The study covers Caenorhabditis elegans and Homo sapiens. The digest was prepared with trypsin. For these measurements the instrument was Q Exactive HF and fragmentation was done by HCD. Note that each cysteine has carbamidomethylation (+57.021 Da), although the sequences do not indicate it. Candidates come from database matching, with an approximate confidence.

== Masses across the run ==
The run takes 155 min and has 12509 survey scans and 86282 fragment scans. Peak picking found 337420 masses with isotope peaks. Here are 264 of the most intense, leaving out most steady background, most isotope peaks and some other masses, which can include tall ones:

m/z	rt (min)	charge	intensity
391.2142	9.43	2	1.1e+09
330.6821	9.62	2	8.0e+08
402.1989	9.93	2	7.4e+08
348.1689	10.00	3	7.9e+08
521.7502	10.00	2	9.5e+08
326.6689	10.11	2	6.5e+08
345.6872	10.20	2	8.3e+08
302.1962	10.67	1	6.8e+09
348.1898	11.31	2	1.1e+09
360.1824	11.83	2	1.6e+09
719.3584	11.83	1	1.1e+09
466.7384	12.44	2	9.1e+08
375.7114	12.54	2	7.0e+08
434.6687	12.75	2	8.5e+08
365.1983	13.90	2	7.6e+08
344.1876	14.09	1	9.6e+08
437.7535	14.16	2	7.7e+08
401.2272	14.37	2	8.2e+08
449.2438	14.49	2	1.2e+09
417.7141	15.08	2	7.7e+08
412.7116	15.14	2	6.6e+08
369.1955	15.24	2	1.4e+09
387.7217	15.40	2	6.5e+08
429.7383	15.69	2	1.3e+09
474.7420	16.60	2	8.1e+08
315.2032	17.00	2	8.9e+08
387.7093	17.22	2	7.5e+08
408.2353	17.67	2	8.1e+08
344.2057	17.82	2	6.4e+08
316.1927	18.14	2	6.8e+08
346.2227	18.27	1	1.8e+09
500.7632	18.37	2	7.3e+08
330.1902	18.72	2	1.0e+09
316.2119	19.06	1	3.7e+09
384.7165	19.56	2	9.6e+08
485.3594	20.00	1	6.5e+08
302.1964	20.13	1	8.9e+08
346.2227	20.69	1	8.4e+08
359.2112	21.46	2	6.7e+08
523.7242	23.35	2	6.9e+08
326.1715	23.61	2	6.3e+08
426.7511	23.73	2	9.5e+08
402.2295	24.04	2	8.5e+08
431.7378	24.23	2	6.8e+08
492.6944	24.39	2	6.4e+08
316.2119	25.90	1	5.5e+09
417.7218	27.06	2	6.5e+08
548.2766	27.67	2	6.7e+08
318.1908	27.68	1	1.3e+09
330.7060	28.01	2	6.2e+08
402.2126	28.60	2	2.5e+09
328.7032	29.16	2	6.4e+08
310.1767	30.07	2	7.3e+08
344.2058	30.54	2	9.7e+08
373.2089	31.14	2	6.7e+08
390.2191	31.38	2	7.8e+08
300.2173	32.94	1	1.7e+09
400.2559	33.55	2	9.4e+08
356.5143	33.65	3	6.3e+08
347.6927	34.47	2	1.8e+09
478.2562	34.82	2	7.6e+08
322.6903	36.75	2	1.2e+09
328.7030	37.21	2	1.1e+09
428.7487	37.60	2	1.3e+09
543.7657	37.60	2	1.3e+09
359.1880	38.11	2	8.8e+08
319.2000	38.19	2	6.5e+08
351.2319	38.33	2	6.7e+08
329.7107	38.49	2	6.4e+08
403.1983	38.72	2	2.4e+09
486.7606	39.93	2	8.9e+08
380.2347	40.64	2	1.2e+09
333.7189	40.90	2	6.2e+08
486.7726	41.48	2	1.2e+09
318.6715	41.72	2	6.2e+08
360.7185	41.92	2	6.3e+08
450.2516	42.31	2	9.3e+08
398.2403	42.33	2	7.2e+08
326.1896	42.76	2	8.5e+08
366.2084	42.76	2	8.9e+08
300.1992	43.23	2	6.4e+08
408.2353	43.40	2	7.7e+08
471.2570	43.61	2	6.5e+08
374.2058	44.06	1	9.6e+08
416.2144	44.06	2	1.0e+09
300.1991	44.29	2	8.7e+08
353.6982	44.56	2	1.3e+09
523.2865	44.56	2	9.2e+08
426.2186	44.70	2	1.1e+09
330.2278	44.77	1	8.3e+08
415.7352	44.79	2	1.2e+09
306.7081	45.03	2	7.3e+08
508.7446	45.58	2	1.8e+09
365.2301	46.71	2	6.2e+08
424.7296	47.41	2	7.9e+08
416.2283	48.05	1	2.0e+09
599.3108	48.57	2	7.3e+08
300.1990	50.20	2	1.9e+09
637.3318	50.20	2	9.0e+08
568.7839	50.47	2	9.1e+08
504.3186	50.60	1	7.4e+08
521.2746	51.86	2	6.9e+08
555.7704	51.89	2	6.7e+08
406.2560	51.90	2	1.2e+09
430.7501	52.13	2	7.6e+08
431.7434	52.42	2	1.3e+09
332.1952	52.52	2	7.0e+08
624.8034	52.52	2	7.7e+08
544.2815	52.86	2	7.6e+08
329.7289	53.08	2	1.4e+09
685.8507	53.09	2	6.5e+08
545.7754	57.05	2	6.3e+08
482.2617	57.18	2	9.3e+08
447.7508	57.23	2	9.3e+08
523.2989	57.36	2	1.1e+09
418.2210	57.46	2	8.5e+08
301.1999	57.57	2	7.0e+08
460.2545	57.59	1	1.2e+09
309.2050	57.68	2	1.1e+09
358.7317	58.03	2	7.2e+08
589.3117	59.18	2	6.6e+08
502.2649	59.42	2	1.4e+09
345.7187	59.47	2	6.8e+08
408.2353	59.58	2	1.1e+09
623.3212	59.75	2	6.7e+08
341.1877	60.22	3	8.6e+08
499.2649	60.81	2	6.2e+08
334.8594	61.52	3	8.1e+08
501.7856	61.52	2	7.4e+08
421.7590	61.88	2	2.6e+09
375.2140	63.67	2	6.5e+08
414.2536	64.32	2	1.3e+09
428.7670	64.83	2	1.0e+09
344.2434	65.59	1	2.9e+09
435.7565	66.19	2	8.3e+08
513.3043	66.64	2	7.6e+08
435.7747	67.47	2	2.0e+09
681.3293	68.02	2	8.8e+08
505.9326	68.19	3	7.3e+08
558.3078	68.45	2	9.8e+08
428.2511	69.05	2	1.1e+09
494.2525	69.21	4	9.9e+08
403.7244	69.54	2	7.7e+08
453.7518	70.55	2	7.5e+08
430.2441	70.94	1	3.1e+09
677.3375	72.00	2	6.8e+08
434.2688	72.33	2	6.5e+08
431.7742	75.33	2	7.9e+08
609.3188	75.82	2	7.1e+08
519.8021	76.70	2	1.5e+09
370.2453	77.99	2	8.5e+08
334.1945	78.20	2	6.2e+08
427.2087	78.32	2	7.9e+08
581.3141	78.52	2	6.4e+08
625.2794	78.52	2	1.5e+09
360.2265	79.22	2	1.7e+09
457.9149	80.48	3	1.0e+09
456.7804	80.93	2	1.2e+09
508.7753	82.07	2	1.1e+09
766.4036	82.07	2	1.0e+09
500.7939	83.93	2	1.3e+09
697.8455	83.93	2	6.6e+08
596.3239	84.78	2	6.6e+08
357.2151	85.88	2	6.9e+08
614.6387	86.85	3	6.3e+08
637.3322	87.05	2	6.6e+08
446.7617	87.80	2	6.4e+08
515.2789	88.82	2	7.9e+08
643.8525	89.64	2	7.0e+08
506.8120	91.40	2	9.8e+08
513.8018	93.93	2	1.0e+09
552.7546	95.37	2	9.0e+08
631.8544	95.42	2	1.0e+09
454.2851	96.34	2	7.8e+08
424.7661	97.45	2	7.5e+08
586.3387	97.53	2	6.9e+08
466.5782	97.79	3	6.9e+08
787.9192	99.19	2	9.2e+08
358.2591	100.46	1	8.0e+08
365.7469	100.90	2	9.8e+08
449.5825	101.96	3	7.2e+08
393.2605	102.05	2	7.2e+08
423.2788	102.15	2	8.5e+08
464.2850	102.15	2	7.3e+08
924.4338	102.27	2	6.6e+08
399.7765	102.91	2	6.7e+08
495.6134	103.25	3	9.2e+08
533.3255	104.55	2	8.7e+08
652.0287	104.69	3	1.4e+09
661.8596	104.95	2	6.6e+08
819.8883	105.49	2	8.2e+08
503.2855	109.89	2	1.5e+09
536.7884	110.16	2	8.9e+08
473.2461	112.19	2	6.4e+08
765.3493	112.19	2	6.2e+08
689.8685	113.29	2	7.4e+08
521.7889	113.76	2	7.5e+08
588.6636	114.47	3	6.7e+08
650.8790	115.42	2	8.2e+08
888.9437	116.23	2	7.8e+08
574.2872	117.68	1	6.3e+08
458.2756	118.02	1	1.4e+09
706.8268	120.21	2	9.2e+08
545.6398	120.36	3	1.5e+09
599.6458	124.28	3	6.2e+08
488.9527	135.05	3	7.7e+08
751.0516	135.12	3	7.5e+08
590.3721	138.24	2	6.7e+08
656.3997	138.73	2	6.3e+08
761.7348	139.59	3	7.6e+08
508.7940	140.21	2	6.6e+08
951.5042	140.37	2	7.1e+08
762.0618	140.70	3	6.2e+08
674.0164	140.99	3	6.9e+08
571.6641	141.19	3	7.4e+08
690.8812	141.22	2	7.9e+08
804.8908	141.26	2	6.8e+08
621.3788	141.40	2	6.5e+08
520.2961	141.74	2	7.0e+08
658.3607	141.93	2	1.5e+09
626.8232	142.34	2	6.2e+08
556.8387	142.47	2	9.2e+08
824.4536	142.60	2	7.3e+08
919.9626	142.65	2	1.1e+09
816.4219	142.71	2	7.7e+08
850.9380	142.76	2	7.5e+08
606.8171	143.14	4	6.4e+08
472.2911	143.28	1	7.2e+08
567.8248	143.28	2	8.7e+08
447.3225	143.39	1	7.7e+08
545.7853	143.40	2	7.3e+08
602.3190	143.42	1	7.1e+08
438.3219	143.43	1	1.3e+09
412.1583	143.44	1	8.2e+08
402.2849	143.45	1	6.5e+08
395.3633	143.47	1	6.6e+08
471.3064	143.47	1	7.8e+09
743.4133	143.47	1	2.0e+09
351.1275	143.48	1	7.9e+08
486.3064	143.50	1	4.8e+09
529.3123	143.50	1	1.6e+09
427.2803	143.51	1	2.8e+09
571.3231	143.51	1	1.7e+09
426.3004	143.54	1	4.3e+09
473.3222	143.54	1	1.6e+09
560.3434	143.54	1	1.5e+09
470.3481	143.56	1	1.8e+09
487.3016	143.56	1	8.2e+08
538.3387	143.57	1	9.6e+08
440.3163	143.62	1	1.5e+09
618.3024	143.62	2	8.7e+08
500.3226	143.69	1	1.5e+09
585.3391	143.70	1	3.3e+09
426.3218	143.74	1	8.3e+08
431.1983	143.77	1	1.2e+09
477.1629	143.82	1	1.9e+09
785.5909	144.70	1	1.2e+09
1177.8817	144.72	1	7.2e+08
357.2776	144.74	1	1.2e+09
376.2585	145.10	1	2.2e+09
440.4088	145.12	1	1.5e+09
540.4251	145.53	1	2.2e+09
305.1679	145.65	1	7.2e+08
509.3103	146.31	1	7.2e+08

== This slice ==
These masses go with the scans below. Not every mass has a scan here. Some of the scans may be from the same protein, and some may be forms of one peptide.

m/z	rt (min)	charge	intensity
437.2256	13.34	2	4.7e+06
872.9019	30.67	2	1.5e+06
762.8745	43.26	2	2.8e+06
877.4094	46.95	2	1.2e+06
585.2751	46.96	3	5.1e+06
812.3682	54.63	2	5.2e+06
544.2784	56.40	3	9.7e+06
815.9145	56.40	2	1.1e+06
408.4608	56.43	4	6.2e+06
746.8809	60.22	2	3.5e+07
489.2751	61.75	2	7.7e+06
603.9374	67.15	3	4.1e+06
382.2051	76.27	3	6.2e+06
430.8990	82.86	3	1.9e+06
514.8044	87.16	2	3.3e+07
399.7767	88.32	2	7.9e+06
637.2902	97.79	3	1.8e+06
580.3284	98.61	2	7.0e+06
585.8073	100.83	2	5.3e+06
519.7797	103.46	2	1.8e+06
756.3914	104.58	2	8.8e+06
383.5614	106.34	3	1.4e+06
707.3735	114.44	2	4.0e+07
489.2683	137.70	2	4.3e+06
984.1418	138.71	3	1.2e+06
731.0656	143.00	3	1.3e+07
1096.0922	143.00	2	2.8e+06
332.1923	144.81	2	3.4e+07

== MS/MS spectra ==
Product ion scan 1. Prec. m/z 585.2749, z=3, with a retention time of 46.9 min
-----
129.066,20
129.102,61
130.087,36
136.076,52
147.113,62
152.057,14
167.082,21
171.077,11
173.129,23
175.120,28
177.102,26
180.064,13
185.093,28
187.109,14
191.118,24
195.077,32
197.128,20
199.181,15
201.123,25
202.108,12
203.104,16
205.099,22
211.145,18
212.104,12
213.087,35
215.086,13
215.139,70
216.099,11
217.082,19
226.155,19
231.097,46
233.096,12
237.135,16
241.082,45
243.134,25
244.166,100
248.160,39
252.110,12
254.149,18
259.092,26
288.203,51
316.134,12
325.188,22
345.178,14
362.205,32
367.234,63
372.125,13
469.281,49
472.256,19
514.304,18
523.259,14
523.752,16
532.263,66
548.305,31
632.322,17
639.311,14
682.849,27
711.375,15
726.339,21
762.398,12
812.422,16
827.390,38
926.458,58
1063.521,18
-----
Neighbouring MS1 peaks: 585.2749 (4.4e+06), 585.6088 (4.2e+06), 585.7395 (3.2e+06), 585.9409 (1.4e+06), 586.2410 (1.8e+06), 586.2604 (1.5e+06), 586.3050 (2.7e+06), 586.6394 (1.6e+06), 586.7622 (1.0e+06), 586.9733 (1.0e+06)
Interpreted peaks: 532.263 (y9^2), 147.113 (y1), 129.102 (y1-18), 926.458 (y8), 136.076 (imm Y), 231.097 (a2), 241.082 (b2-18), 248.160 (y2), 130.087 (y1-17), 362.205 (y3), 548.305 (y5), 682.849 (y12^2), 259.092 (b2), 1063.521 (y9), 632.322 (y11^2), 812.422 (y7), 523.752 (y9-17^2), 711.375 (y6), 345.178 (y3-17), 523.259 (y9-18^2), 372.125 (b3-18)
ID: EEMTTVHNTYSVNTK
Probability correct: 0.99
Runners-up: none in contention
Source protein: Guanyl-specific ribonuclease pgl-1 (pgl-1, Q9TZQ3)

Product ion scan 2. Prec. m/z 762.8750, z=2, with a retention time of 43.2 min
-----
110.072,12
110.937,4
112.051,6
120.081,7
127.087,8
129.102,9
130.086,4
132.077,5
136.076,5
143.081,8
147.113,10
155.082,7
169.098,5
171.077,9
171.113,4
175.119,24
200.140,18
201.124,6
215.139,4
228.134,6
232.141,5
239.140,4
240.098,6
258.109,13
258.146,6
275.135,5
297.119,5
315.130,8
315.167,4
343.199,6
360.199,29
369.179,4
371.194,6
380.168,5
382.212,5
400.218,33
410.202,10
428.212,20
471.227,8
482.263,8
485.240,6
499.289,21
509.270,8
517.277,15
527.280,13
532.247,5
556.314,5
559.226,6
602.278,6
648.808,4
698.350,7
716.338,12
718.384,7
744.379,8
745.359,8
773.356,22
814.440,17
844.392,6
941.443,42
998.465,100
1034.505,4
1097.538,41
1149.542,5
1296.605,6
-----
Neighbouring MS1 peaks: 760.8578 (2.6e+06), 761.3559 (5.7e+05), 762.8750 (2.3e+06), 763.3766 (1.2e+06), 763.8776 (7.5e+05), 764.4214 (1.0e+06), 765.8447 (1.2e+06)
Interpreted peaks: 998.465 (y11), 941.443 (y10), 1097.538 (y12), 400.218 (a5), 360.199 (y3), 175.119 (y1), 773.356 (y8), 499.289 (a6), 428.212 (b5), 258.109 (b3), 527.280 (b6), 716.338 (y7), 410.202 (b5-18), 171.077 (b2), 471.227 (y10^2), 143.081 (a2), 315.130 (b4), 509.270 (b6-18), 127.087 (internal-GP-28), 155.082 (internal-GP), 240.098 (b3-18), 371.194 (internal-P(+15.99)SGL), 258.146 (internal-SGL), 844.392 (y9), 232.141 (y2), 169.098 (internal-PA), 297.119 (b4-18), 532.247 (y5), 171.113 (internal-GL)
ID: GP(+15.99)SGLVGPAGP(+15.99)AGDQGR
Probability correct: 0.70
Runners-up: none in contention
Source protein: Cuticle collagen 8 (col-8, P18833), if the peptide is right

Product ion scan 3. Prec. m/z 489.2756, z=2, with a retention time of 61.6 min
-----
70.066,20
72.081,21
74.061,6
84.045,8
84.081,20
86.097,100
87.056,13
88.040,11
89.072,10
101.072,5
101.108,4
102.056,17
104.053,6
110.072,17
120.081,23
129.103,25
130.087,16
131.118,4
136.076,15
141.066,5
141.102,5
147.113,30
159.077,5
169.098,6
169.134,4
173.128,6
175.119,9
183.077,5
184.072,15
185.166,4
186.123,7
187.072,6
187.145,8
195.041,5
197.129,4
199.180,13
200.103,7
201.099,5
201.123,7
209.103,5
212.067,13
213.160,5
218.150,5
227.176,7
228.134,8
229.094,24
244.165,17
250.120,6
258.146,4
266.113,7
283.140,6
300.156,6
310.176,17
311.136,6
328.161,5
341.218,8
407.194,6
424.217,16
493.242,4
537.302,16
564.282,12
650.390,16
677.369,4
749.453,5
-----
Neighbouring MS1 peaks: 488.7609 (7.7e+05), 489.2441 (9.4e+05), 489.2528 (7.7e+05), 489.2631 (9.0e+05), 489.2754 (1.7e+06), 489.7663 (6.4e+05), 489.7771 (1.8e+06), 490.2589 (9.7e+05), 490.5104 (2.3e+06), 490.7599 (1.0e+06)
Interpreted peaks: 86.097 (imm L/I), 147.113 (y1), 129.103 (y1-18), 229.094 (b2), 72.081 (imm V), 84.081 (imm K-17), 310.176 (y2), 537.302 (y4), 130.087 (y1-17), 424.217 (y3), 650.390 (y5), 136.076 (imm Y), 199.180 (internal-LI-28), 212.067 (b2-17), 87.056 (a1), 228.134 (internal-IN), 341.218 (internal-LIN), 227.176 (internal-LI), 407.194 (y3-17), 311.136 (b3-17), 328.161 (b3), 213.160 (internal-VL), 201.099 (a2), 749.453 (y6), 101.108 (imm K), 185.166 (internal-VL-28)
ID: NNVLINYK
Probability correct: 0.99
Runners-up: none in contention
Source protein: Pre-mRNA-splicing factor 8 homolog (prp-8, P34369)

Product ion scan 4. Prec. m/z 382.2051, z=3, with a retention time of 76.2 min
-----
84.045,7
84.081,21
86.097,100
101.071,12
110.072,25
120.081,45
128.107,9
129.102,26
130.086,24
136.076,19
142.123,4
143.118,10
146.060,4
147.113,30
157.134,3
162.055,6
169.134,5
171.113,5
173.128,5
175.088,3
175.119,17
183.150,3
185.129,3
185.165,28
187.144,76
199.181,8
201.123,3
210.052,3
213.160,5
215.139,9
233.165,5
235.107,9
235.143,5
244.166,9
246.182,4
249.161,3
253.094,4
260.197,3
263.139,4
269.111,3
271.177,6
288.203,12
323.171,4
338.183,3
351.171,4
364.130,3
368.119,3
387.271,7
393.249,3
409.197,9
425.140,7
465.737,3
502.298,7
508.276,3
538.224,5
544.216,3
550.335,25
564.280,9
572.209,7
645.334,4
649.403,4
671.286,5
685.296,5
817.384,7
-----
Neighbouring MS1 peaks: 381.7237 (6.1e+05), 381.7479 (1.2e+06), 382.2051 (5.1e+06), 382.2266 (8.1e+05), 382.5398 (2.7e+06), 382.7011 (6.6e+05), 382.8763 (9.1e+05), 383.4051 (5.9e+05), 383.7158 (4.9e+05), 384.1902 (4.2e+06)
Interpreted peaks: 86.097 (imm L/I), 187.144 (a2), 120.081 (imm F), 147.113 (y1), 129.102 (y1-18), 110.072 (imm H), 130.086 (y1-17), 84.081 (imm K-17), 143.118 (internal-LG-28), 215.139 (b2), 409.197 (y7^2), 817.384 (y7), 425.140 (internal-GDHD), 171.113 (internal-LG), 253.094 (internal-DH), 246.182 (y2), 645.334 (y5), 323.171 (y5^2), 508.276 (y4), 393.249 (y3), 465.737 (y8^2), 368.119 (internal-DHD)
ID: TLLGDHDFVK
Probability correct: 0.99
Runners-up: none in contention
Source protein: Gamma-glutamyltranspeptidase 1 (CELE_T03D8.6, B5BM47)

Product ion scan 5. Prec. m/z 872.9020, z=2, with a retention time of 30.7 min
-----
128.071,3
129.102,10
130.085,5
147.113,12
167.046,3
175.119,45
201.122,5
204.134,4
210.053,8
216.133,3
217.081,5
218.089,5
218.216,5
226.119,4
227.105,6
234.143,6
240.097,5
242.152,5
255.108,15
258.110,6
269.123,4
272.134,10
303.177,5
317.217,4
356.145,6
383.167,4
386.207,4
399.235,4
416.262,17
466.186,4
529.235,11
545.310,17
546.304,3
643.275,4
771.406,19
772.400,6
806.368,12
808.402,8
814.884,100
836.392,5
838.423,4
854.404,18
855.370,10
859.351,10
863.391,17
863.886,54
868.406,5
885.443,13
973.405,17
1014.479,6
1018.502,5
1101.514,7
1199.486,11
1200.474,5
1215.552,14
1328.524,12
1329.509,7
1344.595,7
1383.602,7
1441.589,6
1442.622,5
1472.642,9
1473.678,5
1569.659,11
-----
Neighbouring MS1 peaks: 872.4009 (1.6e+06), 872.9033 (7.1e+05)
Interpreted peaks: 814.884 (y13^2), 863.886 (prec-17^2), 175.119 (y1), 771.406 (y6), 863.391 (prec-18^2), 973.405 (b8), 416.262 (y3), 545.310 (y4), 255.108 (b2-17), 1215.552 (y10), 885.443 (y7), 806.368 (y13-17^2), 1328.524 (b11), 1199.486 (b10), 529.235 (b4), 1569.659 (b13), 859.351 (b7), 272.134 (b2), 1472.642 (y12), 1344.595 (y11), 1101.514 (y9), 1014.479 (y8), 356.145 (internal-PEE), 258.110 (internal-QE), 242.152 (internal-LQ), 217.081 (internal-SE), 868.406 (y7-17), 303.177 (y2), 240.097 (internal-QE-18), 399.235 (y3-17), 643.275 (b5), 383.167 (b3-17)
ID: DRQENSENPEELQR at M+1
Probability correct: 0.99
Runners-up: none in contention
Source protein: E3 ubiquitin-protein ligase CHIP (chn-1, G5ECY6)

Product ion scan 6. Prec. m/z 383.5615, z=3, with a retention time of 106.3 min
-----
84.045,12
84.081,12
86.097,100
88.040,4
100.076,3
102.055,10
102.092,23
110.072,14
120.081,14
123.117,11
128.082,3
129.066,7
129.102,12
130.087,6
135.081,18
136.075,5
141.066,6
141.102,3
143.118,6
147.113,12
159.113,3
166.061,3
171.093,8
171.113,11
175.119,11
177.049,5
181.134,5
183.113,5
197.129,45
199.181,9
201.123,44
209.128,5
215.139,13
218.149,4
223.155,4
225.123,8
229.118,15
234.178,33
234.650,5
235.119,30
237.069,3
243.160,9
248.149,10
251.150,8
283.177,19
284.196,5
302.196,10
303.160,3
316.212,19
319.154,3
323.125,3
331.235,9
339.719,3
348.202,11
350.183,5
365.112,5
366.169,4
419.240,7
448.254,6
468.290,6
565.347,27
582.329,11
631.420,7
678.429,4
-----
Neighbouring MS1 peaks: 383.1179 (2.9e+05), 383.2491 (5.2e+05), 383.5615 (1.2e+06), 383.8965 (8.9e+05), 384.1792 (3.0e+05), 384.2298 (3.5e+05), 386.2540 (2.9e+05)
Interpreted peaks: 86.097 (imm L/I), 201.123 (y2-17), 565.347 (y5), 283.177 (y5^2), 110.072 (imm H), 215.139 (a2), 147.113 (y1), 84.081 (imm K-17), 129.102 (y1-18), 84.045 (imm E-18), 348.202 (internal-IPH), 102.055 (a1), 331.235 (y3), 225.123 (b2-18), 419.240 (internal-PHIA), 130.087 (y1-17), 468.290 (y4), 234.650 (y4^2), 88.040 (imm D), 678.429 (y6), 218.149 (y2), 339.719 (y6^2)
ID: ELDIIPHIAK
Probability correct: 0.99
Runners-up: none in contention
Source protein: asparaginase (C27A7.5, Q9U3P0)

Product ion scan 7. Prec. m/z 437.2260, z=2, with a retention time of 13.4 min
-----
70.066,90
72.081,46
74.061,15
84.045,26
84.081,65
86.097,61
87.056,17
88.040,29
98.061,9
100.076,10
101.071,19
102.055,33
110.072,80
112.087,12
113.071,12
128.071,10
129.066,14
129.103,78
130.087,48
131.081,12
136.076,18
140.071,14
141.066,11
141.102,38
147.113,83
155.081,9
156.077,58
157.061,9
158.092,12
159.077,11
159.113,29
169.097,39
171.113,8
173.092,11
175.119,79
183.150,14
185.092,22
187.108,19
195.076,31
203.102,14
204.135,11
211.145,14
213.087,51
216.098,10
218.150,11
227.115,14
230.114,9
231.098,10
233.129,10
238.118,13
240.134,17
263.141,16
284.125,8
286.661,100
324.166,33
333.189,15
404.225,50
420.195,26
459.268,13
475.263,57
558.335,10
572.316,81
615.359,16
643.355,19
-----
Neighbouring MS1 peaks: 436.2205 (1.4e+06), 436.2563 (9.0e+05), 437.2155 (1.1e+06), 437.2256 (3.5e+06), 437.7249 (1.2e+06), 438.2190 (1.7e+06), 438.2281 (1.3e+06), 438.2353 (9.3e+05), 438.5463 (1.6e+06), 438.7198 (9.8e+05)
Interpreted peaks: 286.661 (y6^2), 70.066 (imm P), 572.316 (y6), 175.119 (y1), 475.263 (y5), 213.087 (b2-18), 404.225 (y4), 102.055 (a1), 84.045 (imm E-18), 643.355 (y7), 240.134 (internal-APA), 74.061 (imm T), 333.189 (y3), 203.102 (a2), 112.087 (imm R-17), 158.092 (y1-17), 231.098 (b2), 230.114 (internal-AAS), 284.125 (b3-18)
ID: ETAPAAASR
Probability correct: 0.99
Runners-up: none in contention
Source protein: Gamma-glutamyltranspeptidase 1 (CELE_T03D8.6, B5BM47)

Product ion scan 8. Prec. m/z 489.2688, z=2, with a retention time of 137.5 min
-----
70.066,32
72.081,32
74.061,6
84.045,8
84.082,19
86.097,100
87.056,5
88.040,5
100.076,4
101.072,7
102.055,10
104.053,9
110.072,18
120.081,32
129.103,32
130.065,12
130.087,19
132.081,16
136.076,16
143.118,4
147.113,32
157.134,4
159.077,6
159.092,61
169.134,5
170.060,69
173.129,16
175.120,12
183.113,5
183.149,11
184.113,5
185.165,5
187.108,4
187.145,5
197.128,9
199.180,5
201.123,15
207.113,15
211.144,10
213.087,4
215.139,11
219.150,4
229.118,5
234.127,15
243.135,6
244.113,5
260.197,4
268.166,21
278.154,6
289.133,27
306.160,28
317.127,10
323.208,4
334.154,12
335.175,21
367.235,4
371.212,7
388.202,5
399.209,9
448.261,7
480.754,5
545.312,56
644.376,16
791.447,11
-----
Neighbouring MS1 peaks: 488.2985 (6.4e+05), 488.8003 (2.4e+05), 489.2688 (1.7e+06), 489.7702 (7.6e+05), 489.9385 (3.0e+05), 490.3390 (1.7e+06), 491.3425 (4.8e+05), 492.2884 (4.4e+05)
Interpreted peaks: 86.097 (imm L/I), 159.092 (imm W), 545.312 (y5), 70.066 (imm P), 72.081 (imm V), 147.113 (y1), 129.103 (y1-18), 120.081 (imm F), 306.160 (a2), 335.175 (y3), 268.166 (internal-PLG), 84.082 (imm K-17), 130.087 (y1-17), 644.376 (y6), 334.154 (b2), 183.149 (internal-PL-28), 791.447 (y7), 211.144 (internal-PL), 104.053 (imm M), 399.209 (internal-PLGM), 197.128 (internal-VP), 448.261 (y4), 278.154 (y2), 480.754 (prec-17^2), 169.134 (internal-VP-28), 367.235 (internal-VPLG)
ID: WFVPLGMK
Probability correct: 0.99
Runners-up: none in contention
Source protein: N-acyl-phosphatidylethanolamine-hydrolyzing phospholipase D 2 (nape-2, Q965X9)

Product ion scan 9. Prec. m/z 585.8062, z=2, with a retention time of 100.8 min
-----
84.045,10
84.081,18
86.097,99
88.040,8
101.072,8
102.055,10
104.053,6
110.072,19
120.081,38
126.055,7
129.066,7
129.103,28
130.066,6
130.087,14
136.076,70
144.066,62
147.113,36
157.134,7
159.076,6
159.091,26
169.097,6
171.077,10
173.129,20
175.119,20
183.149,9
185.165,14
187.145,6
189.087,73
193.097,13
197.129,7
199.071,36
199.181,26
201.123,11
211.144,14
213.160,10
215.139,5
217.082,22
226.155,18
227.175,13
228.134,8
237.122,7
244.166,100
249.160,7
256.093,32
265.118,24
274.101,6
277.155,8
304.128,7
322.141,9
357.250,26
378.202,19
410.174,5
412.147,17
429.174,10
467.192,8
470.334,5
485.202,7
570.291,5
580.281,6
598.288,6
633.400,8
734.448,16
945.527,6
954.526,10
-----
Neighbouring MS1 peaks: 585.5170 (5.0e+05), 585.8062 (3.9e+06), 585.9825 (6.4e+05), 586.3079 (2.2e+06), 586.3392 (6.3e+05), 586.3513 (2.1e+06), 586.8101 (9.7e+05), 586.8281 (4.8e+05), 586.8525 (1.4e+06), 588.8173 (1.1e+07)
Interpreted peaks: 244.166 (y2), 86.097 (imm L/I), 189.087 (a2), 136.076 (imm Y), 147.113 (y1), 199.071 (b2-18), 256.093 (b3-18), 129.103 (y1-18), 199.181 (internal-IL-28), 357.250 (y3), 265.118 (internal-YT), 217.082 (b2), 378.202 (internal-TYI), 84.081 (imm K-17), 226.155 (y2-18), 734.448 (y6), 130.087 (y1-17), 211.144 (internal-LP), 227.175 (internal-IL), 954.526 (y8), 183.149 (internal-LP-28), 322.141 (internal-TGY), 277.155 (internal-YI), 633.400 (y5), 88.040 (a1), 249.160 (internal-YI-28), 304.128 (internal-TGY-18), 485.202 (internal-GYTY), 237.122 (internal-YT-28), 274.101 (b3), 159.076 (internal-TG), 470.334 (y4)
ID: DTGYTYILPK
Probability correct: 0.99
Runners-up: none in contention
Source protein: Pre-mRNA-splicing factor 8 homolog (prp-8, P34369)

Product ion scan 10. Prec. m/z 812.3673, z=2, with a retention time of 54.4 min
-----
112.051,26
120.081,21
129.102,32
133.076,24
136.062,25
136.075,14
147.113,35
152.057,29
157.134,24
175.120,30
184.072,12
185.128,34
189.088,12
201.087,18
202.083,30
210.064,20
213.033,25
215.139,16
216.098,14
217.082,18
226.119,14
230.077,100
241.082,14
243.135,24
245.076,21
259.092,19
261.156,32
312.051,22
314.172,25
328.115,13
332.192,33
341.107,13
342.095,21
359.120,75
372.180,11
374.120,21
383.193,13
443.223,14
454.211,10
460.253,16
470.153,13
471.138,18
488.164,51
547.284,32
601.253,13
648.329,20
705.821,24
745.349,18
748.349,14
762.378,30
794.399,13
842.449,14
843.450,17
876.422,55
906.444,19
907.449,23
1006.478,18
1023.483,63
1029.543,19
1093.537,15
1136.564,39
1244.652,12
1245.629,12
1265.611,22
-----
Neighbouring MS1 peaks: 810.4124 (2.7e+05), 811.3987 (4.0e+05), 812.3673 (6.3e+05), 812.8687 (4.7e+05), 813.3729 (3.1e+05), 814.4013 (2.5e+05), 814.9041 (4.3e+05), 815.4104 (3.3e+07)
Interpreted peaks: 230.077 (b2), 359.120 (b3), 1023.483 (y9), 876.422 (y8), 488.164 (b4), 1136.564 (y10), 147.113 (y1), 332.192 (y3), 129.102 (y1-18), 261.156 (y2), 547.284 (y5), 762.378 (y7), 202.083 (a2), 243.135 (internal-EL), 1265.611 (y11), 120.081 (imm F), 245.076 (internal-DE), 342.095 (b3-17), 374.120 (internal-DEE), 648.329 (y6), 259.092 (internal-EE), 471.138 (b4-17), 217.082 (internal-DE-28), 745.349 (y7-17), 215.139 (internal-EL-28), 460.253 (y4), 241.082 (internal-EE-18), 443.223 (y4-17), 216.098 (internal-NT), 470.153 (b4-18), 341.107 (b3-18), 601.253 (b5), 189.088 (internal-TS), 372.180 (internal-EEL)
ID: NDEELFNNTSQANK
Probability correct: 0.99
Runners-up: none in contention
Source protein: Guanyl-specific ribonuclease pgl-1 (pgl-1, Q9TZQ3)

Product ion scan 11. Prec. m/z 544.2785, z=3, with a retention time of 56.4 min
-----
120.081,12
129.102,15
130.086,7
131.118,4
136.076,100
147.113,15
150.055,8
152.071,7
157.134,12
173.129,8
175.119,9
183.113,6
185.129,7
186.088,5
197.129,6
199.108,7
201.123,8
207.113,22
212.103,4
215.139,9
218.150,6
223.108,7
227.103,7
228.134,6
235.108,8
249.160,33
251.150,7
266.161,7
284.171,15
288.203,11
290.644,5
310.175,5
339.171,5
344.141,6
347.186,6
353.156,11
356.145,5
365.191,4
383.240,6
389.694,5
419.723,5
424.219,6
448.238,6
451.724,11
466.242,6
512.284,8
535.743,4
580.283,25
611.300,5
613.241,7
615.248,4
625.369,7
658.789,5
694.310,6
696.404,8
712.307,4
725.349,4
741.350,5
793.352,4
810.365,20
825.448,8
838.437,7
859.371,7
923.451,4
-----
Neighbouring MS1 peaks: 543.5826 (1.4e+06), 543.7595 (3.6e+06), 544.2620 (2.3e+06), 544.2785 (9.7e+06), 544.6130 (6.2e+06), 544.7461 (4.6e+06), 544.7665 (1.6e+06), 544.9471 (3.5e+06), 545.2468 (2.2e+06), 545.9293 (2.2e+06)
Interpreted peaks: 580.283 (b5), 147.113 (y1), 129.102 (y1-18), 284.171 (y2), 353.156 (b3), 825.448 (y7), 512.284 (y4), 696.404 (y6), 266.161 (y2-18), 625.369 (y5), 130.086 (y1-17), 383.240 (y3), 466.242 (b4), 339.171 (b6^2), 290.644 (b5^2), 356.145 (internal-PEE), 365.191 (internal-HIN)
ID: SQHINPEEAIEVHK
Probability correct: 0.99
Runners-up: none in contention
Source protein: N-acyl-phosphatidylethanolamine-hydrolyzing phospholipase D 2 (nape-2, Q965X9)

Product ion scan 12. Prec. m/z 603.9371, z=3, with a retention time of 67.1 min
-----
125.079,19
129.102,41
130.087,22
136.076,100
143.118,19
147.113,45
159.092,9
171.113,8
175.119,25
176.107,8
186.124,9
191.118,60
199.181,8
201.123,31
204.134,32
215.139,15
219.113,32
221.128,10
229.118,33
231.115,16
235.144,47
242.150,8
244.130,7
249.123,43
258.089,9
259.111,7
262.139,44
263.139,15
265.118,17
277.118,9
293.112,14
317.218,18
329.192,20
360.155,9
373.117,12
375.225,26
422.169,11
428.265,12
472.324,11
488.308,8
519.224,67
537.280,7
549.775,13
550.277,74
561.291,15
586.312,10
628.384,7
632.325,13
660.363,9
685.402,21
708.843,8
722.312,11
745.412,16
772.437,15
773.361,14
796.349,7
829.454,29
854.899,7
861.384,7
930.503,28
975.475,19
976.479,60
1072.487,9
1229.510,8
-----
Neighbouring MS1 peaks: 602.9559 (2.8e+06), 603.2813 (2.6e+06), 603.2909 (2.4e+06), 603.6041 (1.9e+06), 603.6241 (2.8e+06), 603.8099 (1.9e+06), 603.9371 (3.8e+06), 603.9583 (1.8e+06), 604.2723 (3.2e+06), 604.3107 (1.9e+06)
Interpreted peaks: 519.224 (y4), 191.118 (a2), 147.113 (y1), 262.139 (y2), 129.102 (y1-18), 219.113 (b2), 130.087 (y1-17), 373.117 (internal-PCD), 722.312 (y12^2), 422.169 (y3), 861.384 (y7), 244.130 (y2-18)
ID: FAFTETNHENVPCDK at M+1
Probability correct: 0.99
Runners-up: none in contention
Source protein: N-acyl-phosphatidylethanolamine-hydrolyzing phospholipase D 2 (nape-2, Q965X9)

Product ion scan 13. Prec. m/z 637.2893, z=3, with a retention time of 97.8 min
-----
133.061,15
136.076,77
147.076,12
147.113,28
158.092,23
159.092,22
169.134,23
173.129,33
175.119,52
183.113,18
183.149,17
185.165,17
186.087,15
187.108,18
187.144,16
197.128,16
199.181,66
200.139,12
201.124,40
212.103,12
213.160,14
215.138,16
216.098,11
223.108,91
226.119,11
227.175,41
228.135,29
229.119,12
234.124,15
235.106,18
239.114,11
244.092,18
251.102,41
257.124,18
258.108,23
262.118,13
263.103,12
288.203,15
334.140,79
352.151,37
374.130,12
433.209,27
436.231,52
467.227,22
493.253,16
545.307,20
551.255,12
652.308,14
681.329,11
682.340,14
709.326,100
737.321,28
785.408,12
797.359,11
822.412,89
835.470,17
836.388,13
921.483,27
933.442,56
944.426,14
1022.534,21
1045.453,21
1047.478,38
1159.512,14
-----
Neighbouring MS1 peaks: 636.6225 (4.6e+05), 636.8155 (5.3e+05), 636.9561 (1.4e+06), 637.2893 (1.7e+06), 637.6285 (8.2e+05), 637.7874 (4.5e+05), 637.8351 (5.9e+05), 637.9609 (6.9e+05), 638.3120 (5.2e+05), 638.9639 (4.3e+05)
Interpreted peaks: nothing assigned
ID: no reliable match

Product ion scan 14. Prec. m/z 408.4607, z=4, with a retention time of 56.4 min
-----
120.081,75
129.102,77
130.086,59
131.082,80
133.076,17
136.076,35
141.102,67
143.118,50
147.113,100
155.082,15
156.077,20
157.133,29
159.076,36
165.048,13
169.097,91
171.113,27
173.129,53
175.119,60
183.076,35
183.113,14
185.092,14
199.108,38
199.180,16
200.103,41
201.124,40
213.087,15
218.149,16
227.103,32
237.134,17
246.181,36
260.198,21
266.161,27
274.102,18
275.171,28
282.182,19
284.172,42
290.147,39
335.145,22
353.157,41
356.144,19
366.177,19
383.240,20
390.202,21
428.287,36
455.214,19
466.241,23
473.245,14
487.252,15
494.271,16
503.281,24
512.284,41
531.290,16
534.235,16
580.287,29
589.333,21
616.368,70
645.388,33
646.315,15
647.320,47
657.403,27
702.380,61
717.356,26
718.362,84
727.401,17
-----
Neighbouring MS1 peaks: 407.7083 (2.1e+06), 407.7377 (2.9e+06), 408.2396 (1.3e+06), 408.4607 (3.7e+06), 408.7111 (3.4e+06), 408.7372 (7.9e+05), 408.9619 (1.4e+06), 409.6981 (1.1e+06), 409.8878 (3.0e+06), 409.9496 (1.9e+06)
The same neutral mass as scan 11, in a different charge state and at about the same time. Shared peaks include that scan's b3, b4, b5, y1, y2, y3 and y4.
Interpreted peaks: 147.113 (y1), 129.102 (y1-18), 130.086 (y1-17), 284.172 (y2), 353.157 (b3), 512.284 (y4), 580.287 (b5), 266.161 (y2-18), 466.241 (b4), 335.145 (b3-18), 383.240 (y3), 494.271 (y4-18)
ID: SQHINPEEAIEVHK
Probability correct: 0.99
Runners-up: none in contention
Source protein: N-acyl-phosphatidylethanolamine-hydrolyzing phospholipase D 2 (nape-2, Q965X9)

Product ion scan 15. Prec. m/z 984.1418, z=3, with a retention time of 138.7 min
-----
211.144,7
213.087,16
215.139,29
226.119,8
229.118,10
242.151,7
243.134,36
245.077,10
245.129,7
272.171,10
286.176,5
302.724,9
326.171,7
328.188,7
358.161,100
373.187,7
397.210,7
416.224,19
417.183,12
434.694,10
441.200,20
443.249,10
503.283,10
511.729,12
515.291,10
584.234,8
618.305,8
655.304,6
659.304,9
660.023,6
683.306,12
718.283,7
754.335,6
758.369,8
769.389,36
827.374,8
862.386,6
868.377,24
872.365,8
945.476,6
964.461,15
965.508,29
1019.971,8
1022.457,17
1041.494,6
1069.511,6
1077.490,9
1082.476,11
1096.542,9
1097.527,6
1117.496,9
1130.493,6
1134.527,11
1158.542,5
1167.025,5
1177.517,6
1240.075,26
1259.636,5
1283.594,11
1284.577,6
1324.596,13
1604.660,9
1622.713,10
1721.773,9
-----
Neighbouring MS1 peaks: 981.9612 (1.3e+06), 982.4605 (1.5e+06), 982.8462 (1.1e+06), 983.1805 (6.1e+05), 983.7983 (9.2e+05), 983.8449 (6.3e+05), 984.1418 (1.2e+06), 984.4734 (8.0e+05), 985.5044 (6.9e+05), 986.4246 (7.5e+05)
Interpreted peaks: 358.161 (b3), 243.134 (b2), 215.139 (a2), 1240.075 (y22^2), 1283.594 (y11), 503.283 (y5), 1622.713 (y14), 1721.773 (y15), 659.304 (internal-PDLDFA), 1077.490 (y19^2), 618.305 (y6), 1019.971 (y18^2), 326.171 (internal-DLP), 1041.494 (b18^2), 286.176 (internal-VVS)
ID: LEDLPDLDFAVVSHDHYDHLDADAVK at M+1
Probability correct: 0.90
Runners-up: none in contention
Source protein: N-acyl-phosphatidylethanolamine-hydrolyzing phospholipase D 2 (nape-2, Q965X9) (or a close relative)

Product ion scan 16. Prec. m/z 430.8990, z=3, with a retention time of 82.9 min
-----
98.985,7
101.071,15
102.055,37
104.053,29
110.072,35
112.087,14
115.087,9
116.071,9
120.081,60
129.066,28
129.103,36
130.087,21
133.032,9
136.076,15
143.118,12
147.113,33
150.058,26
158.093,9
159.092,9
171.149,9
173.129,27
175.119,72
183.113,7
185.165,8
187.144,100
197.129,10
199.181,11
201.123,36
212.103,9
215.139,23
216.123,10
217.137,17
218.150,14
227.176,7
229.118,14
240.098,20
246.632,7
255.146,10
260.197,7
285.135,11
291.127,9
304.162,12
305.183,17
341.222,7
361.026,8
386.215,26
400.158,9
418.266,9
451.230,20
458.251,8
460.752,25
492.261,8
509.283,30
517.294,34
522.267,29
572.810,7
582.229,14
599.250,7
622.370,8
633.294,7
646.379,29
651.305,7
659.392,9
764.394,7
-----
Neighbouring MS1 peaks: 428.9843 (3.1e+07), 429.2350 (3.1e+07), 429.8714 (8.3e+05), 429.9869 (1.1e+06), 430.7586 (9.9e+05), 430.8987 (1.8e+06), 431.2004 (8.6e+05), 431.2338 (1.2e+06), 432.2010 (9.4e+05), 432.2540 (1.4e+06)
Interpreted peaks: 175.119 (y1), 120.081 (imm F), 102.055 (a1), 517.294 (y8^2), 509.283 (b4-18), 522.267 (y4), 460.752 (y7^2), 240.098 (b2-18), 451.230 (y3), 101.071 (imm Q), 112.087 (imm R-17), 304.162 (y2), 255.146 (b4-18^2), 158.093 (y1-17), 622.370 (b5-18), 764.394 (y6), 572.810 (y9-17^2), 651.305 (y5), 633.294 (y5-18)
ID: EQLRLEAFER
Probability correct: 0.99
Runners-up: none in contention
Source protein: Torsin-like protein (ooc-5, Q95NU5)

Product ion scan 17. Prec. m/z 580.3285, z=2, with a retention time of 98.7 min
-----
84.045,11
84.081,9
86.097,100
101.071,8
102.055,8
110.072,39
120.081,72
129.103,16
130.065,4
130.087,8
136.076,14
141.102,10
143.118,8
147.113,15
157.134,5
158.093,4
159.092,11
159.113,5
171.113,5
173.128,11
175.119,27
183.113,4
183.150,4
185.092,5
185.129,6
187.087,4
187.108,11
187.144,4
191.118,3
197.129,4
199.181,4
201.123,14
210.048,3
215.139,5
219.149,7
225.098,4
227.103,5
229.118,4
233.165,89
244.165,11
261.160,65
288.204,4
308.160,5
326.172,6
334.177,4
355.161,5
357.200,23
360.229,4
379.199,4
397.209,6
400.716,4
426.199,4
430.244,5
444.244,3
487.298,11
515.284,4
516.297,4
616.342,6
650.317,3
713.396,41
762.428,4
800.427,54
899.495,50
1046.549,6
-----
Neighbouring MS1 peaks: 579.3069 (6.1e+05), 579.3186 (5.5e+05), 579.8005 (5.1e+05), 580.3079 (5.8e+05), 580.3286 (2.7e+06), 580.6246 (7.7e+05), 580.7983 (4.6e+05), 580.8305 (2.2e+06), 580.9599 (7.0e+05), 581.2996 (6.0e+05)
Interpreted peaks: 86.097 (imm L/I), 233.165 (a2), 120.081 (imm F), 261.160 (b2), 800.427 (y7), 899.495 (y8), 713.396 (y6), 175.119 (y1), 357.200 (y6^2), 487.298 (y4), 187.108 (internal-VS), 84.045 (imm E-18), 101.071 (imm Q), 102.055 (imm E), 185.129 (internal-AI), 616.342 (y5), 157.134 (internal-AI-28), 355.161 (internal-PEQ), 159.113 (internal-VS-28), 185.092 (internal-SP), 227.103 (internal-PE), 400.716 (y7^2), 334.177 (internal-FVS), 360.229 (b3), 288.204 (y2), 426.199 (internal-PEQA), 158.093 (y1-17)
ID: LFVSPEQAIR
Probability correct: 0.99
Runners-up: none in contention
Source protein: Serine or cysteine protease inhibitor (srp-1, G5EE40)

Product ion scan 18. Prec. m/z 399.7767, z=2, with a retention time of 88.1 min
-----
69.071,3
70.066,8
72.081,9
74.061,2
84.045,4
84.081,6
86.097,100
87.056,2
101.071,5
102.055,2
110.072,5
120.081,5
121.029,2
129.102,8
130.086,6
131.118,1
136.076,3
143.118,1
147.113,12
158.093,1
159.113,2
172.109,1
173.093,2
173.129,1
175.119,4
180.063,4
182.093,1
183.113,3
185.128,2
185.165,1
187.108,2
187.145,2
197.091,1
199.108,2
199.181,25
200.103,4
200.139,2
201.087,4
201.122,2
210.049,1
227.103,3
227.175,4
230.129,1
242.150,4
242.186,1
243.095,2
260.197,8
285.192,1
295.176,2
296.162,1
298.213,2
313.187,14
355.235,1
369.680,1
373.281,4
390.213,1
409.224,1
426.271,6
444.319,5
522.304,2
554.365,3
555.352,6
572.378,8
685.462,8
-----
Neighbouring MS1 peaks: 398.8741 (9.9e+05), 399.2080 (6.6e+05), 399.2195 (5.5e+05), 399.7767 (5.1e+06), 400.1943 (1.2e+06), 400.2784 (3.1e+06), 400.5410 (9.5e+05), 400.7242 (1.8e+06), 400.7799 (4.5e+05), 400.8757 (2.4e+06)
Interpreted peaks: 86.097 (imm L/I), 199.181 (a2), 313.187 (internal-LQA), 147.113 (y1), 129.102 (y1-18), 572.378 (y5), 260.197 (y2), 685.462 (y6), 555.352 (y5-17), 130.086 (y1-17), 84.081 (imm K-17), 426.271 (b4), 101.071 (imm Q), 444.319 (y4), 242.150 (internal-LQ), 227.175 (b2), 200.103 (internal-QA), 84.045 (imm Q-17), 373.281 (y3), 185.128 (internal-AL), 298.213 (internal-ALL), 242.186 (y2-18), 355.235 (b3), 172.109 (internal-QA-28)
ID: ILQALLK
Probability correct: 0.95
Runners-up: none in contention
Source protein: Guanyl-specific ribonuclease pgl-1 (pgl-1, Q9TZQ3) (or a close relative)

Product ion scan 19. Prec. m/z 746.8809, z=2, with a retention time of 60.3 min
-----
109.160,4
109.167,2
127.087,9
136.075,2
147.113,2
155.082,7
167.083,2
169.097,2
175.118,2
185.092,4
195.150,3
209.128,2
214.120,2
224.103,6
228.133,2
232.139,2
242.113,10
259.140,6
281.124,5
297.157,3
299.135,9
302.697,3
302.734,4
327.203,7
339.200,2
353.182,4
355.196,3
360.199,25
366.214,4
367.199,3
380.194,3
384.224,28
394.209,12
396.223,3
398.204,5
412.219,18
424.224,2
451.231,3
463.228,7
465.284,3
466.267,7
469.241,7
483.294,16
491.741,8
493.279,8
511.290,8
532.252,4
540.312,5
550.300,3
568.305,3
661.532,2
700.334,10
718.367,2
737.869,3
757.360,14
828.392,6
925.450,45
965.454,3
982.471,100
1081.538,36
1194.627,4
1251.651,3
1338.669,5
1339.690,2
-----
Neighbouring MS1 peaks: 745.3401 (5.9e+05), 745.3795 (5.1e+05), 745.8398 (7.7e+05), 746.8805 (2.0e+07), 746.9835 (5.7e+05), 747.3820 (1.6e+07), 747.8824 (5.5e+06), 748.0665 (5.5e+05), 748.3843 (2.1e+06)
Interpreted peaks: 982.471 (y11), 925.450 (y10), 1081.538 (y12), 384.224 (a5), 360.199 (y3), 412.219 (b5), 483.294 (a6), 757.360 (y8), 394.209 (b5-18), 700.334 (y7), 242.113 (b3), 127.087 (a2), 299.135 (b4), 511.290 (b6), 491.741 (y11^2), 493.279 (b6-18), 155.082 (b2), 463.228 (y10^2), 327.203 (internal-GLVG), 828.392 (y9), 224.103 (b3-18), 1338.669 (y15), 540.312 (a7), 281.124 (b4-18), 532.252 (y5), 1194.627 (y13), 185.092 (internal-PS), 568.305 (b7), 550.300 (b7-18), 297.157 (internal-AGPA), 737.869 (prec-18^2), 451.231 (internal-PAGPAG), 1251.651 (y14), 355.196 (internal-PSGL), 965.454 (y11-17), 175.118 (y1), 214.120 (a3), 232.139 (y2), 169.097 (internal-PA), 167.083 (internal-PS-18), 718.367 (y16^2)
ID: GPSGLVGPAGPAGDQGR
Probability correct: 0.99
Runners-up: none in contention
Source protein: Cuticle collagen 8 (col-8, P18833)

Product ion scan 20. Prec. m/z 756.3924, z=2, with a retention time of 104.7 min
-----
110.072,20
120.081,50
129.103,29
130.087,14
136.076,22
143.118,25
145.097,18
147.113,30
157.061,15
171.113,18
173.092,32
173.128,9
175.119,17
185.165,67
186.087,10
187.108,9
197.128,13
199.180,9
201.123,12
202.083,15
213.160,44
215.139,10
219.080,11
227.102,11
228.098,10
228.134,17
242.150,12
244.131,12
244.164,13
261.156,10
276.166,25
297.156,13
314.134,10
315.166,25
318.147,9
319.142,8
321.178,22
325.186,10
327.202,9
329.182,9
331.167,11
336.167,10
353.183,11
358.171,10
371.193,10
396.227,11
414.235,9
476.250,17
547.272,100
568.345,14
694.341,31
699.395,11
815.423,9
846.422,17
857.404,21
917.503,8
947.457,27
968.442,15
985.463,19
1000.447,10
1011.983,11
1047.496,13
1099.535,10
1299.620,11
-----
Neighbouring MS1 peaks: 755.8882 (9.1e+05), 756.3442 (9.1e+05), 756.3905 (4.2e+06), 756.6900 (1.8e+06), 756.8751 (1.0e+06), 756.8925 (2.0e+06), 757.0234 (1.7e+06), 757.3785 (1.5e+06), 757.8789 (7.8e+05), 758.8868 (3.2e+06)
Interpreted peaks: 547.272 (y5), 185.165 (a2), 120.081 (imm F), 213.160 (b2), 694.341 (y6), 147.113 (y1), 129.103 (y1-18), 315.166 (internal-LNS), 136.076 (imm Y), 321.178 (y3), 857.404 (y7), 985.463 (y8), 228.134 (internal-LN), 968.442 (y8-17), 202.083 (internal-NS), 130.087 (y1-17), 297.156 (internal-LNS-18), 201.123 (internal-SL), 242.150 (internal-LQ), 396.227 (b4-18), 227.102 (internal-PE), 1299.620 (y11), 314.134 (internal-PES), 414.235 (b4), 329.182 (internal-SLQ), 173.128 (internal-SL-28), 327.202 (b3)
ID: VLNSLQYFPESSK
Probability correct: 0.99
Runners-up: none in contention
Source protein: Torsin-like protein (ooc-5, Q95NU5)

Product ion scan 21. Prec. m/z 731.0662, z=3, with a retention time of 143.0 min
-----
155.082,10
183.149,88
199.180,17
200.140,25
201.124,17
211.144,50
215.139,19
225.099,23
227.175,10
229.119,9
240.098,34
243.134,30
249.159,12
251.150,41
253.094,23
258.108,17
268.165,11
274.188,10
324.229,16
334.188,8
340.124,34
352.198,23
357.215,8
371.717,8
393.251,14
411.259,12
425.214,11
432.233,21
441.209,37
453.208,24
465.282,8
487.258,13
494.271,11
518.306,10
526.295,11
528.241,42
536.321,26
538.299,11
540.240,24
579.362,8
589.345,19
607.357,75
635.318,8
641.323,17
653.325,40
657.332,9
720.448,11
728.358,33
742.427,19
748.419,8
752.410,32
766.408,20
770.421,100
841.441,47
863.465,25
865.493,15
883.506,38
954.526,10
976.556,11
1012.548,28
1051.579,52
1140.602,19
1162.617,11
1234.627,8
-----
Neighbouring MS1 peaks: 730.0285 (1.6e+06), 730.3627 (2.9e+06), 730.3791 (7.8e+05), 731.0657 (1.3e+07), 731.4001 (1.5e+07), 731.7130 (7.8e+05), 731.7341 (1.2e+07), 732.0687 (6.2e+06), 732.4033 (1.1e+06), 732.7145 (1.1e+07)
Interpreted peaks: 770.421 (b7), 183.149 (internal-PI-28), 607.357 (b6), 1051.579 (y10), 211.144 (internal-PI), 841.441 (y8), 528.241 (y5), 251.150 (b2), 883.506 (b8), 441.209 (y4), 240.098 (internal-EQ-18), 340.124 (internal-SHD), 728.358 (y7), 752.410 (b7-18), 243.134 (internal-LE), 1012.548 (b9), 536.321 (b5), 453.208 (internal-ISHD), 352.198 (b3), 225.099 (internal-SH), 253.094 (internal-HD), 1140.602 (b10), 742.427 (a7), 589.345 (b6-18), 215.139 (internal-TL), 641.323 (y6), 201.124 (internal-LS), 258.108 (internal-EQ), 199.180 (internal-IL-28), 324.229 (internal-PIL), 865.493 (b8-18), 411.259 (internal-PILS), 526.295 (y10^2), 425.214 (internal-SISH), 1162.617 (y11-17), 227.175 (internal-IL), 518.306 (b5-18), 954.526 (y9), 229.119 (internal-DL), 334.188 (b3-18), 465.282 (b4), 579.362 (a6), 357.215 (internal-TLAA)
ID: LHTLAAYLEQPILSISHDLG
Probability correct: 0.99
Runners-up: none in contention
Source protein: Ragulator complex protein LAMTOR2 homolog (lmtr-2, Q9N2U6)

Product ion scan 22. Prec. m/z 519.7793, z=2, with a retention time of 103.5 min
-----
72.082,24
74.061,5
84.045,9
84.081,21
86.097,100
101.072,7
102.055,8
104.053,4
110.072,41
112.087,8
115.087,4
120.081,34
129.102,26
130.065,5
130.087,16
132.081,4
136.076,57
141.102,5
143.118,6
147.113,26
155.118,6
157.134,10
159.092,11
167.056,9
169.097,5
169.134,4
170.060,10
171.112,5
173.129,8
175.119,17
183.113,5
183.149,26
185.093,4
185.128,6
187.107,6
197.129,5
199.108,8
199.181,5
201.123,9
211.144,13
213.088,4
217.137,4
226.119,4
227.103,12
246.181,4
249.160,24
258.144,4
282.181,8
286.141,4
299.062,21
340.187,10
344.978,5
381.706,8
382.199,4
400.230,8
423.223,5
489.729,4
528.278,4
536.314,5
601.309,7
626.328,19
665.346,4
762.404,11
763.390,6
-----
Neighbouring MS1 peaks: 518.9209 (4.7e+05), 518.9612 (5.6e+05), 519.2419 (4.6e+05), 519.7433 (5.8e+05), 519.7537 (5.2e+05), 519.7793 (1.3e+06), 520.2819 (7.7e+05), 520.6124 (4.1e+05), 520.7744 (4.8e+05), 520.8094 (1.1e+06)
Interpreted peaks: 86.097 (imm L/I), 136.076 (imm Y), 120.081 (imm F), 147.113 (y1), 129.102 (y1-18), 249.160 (a2), 84.081 (imm K-17), 130.087 (y1-17), 762.404 (y6), 340.187 (internal-PEL), 84.045 (imm E-18), 381.706 (y6^2), 102.055 (imm E), 423.223 (y3), 536.314 (y4), 258.144 (y2-18), 665.346 (y5)
ID: LYPELFEK
Probability correct: 0.50
Runners-up: LYPEIFEK - 0.50
These differ only by I and L, which have the same mass.
Source protein: ATPase family AAA domain-containing protein 2B (ATAD2B, Q9ULI0, Homo sapiens)

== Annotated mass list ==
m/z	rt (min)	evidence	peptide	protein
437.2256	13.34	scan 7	ETAPAAASR	Gamma-glutamyltranspeptidase 1 (B5BM47)
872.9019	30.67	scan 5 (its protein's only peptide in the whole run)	DRQENSENPEELQR at M+1	chn-1 (rests on one peptide)
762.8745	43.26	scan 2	GP(+15.99)SGLVGPAGP(+15.99)AGDQGR (uncertain)	col-8, if the peptide is right
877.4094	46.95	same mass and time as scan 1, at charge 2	EEMTTVHNTYSVNTK	pgl-1
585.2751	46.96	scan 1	EEMTTVHNTYSVNTK	pgl-1
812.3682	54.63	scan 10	NDEELFNNTSQANK	pgl-1
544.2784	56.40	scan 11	SQHINPEEAIEVHK	nape-2
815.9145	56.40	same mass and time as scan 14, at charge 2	SQHINPEEAIEVHK	nape-2
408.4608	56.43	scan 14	SQHINPEEAIEVHK	nape-2
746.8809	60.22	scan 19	GPSGLVGPAGPAGDQGR	col-8
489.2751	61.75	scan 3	NNVLINYK	prp-8
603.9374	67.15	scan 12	FAFTETNHENVPCDK at M+1	nape-2
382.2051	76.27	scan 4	TLLGDHDFVK	Gamma-glutamyltranspeptidase 1 (B5BM47)
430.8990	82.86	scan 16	EQLRLEAFER	ooc-5
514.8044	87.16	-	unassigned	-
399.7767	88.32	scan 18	ILQALLK	pgl-1 (or a close relative)
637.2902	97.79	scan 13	unassigned	-
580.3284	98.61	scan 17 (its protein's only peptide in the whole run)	LFVSPEQAIR	srp-1 (rests on one peptide)
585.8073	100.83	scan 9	DTGYTYILPK	prp-8
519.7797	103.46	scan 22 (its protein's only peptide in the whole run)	LYPELFEK (I or L uncertain)	ATAD2B (rests on one peptide)
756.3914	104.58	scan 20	VLNSLQYFPESSK	ooc-5
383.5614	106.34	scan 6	ELDIIPHIAK	C27A7.5
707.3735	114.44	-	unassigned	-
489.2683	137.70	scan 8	WFVPLGMK	nape-2
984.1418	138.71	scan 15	LEDLPDLDFAVVSHDHYDHLDADAVK at M+1	nape-2 (or a close relative)
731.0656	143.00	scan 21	LHTLAAYLEQPILSISHDLG	lmtr-2
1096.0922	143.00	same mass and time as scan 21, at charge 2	LHTLAAYLEQPILSISHDLG	lmtr-2
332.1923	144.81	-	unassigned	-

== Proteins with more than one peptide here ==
- Scans 1, 10 and 18: 3 peptides of Guanyl-specific ribonuclease pgl-1 (pgl-1, Q9TZQ3). These scans cover residues 29-42, 135-141 and 476-490 of its 730 residues. 1 of the peptides could also come from a close relative.
- Scans 3 and 9: 2 peptides of Pre-mRNA-splicing factor 8 homolog (prp-8, P34369). These scans cover residues 1005-1012 and 2092-2101 of its 2329 residues.
- Scans 4 and 7: 2 peptides of Gamma-glutamyltranspeptidase 1 (CELE_T03D8.6, B5BM47). These scans cover residues 170-178 and 397-406 of its 643 residues.
- Scans 8, 11, 12, 14 and 15: 4 peptides of N-acyl-phosphatidylethanolamine-hydrolyzing phospholipase D 2 (nape-2, Q965X9). These scans cover residues 45-59, 129-154, 165-172 and 283-296 of its 355 residues. 1 of the peptides could also come from a close relative.
- Scans 16 and 20: 2 peptides of Torsin-like protein (ooc-5, Q95NU5). These scans cover residues 237-246 and 310-322 of its 356 residues.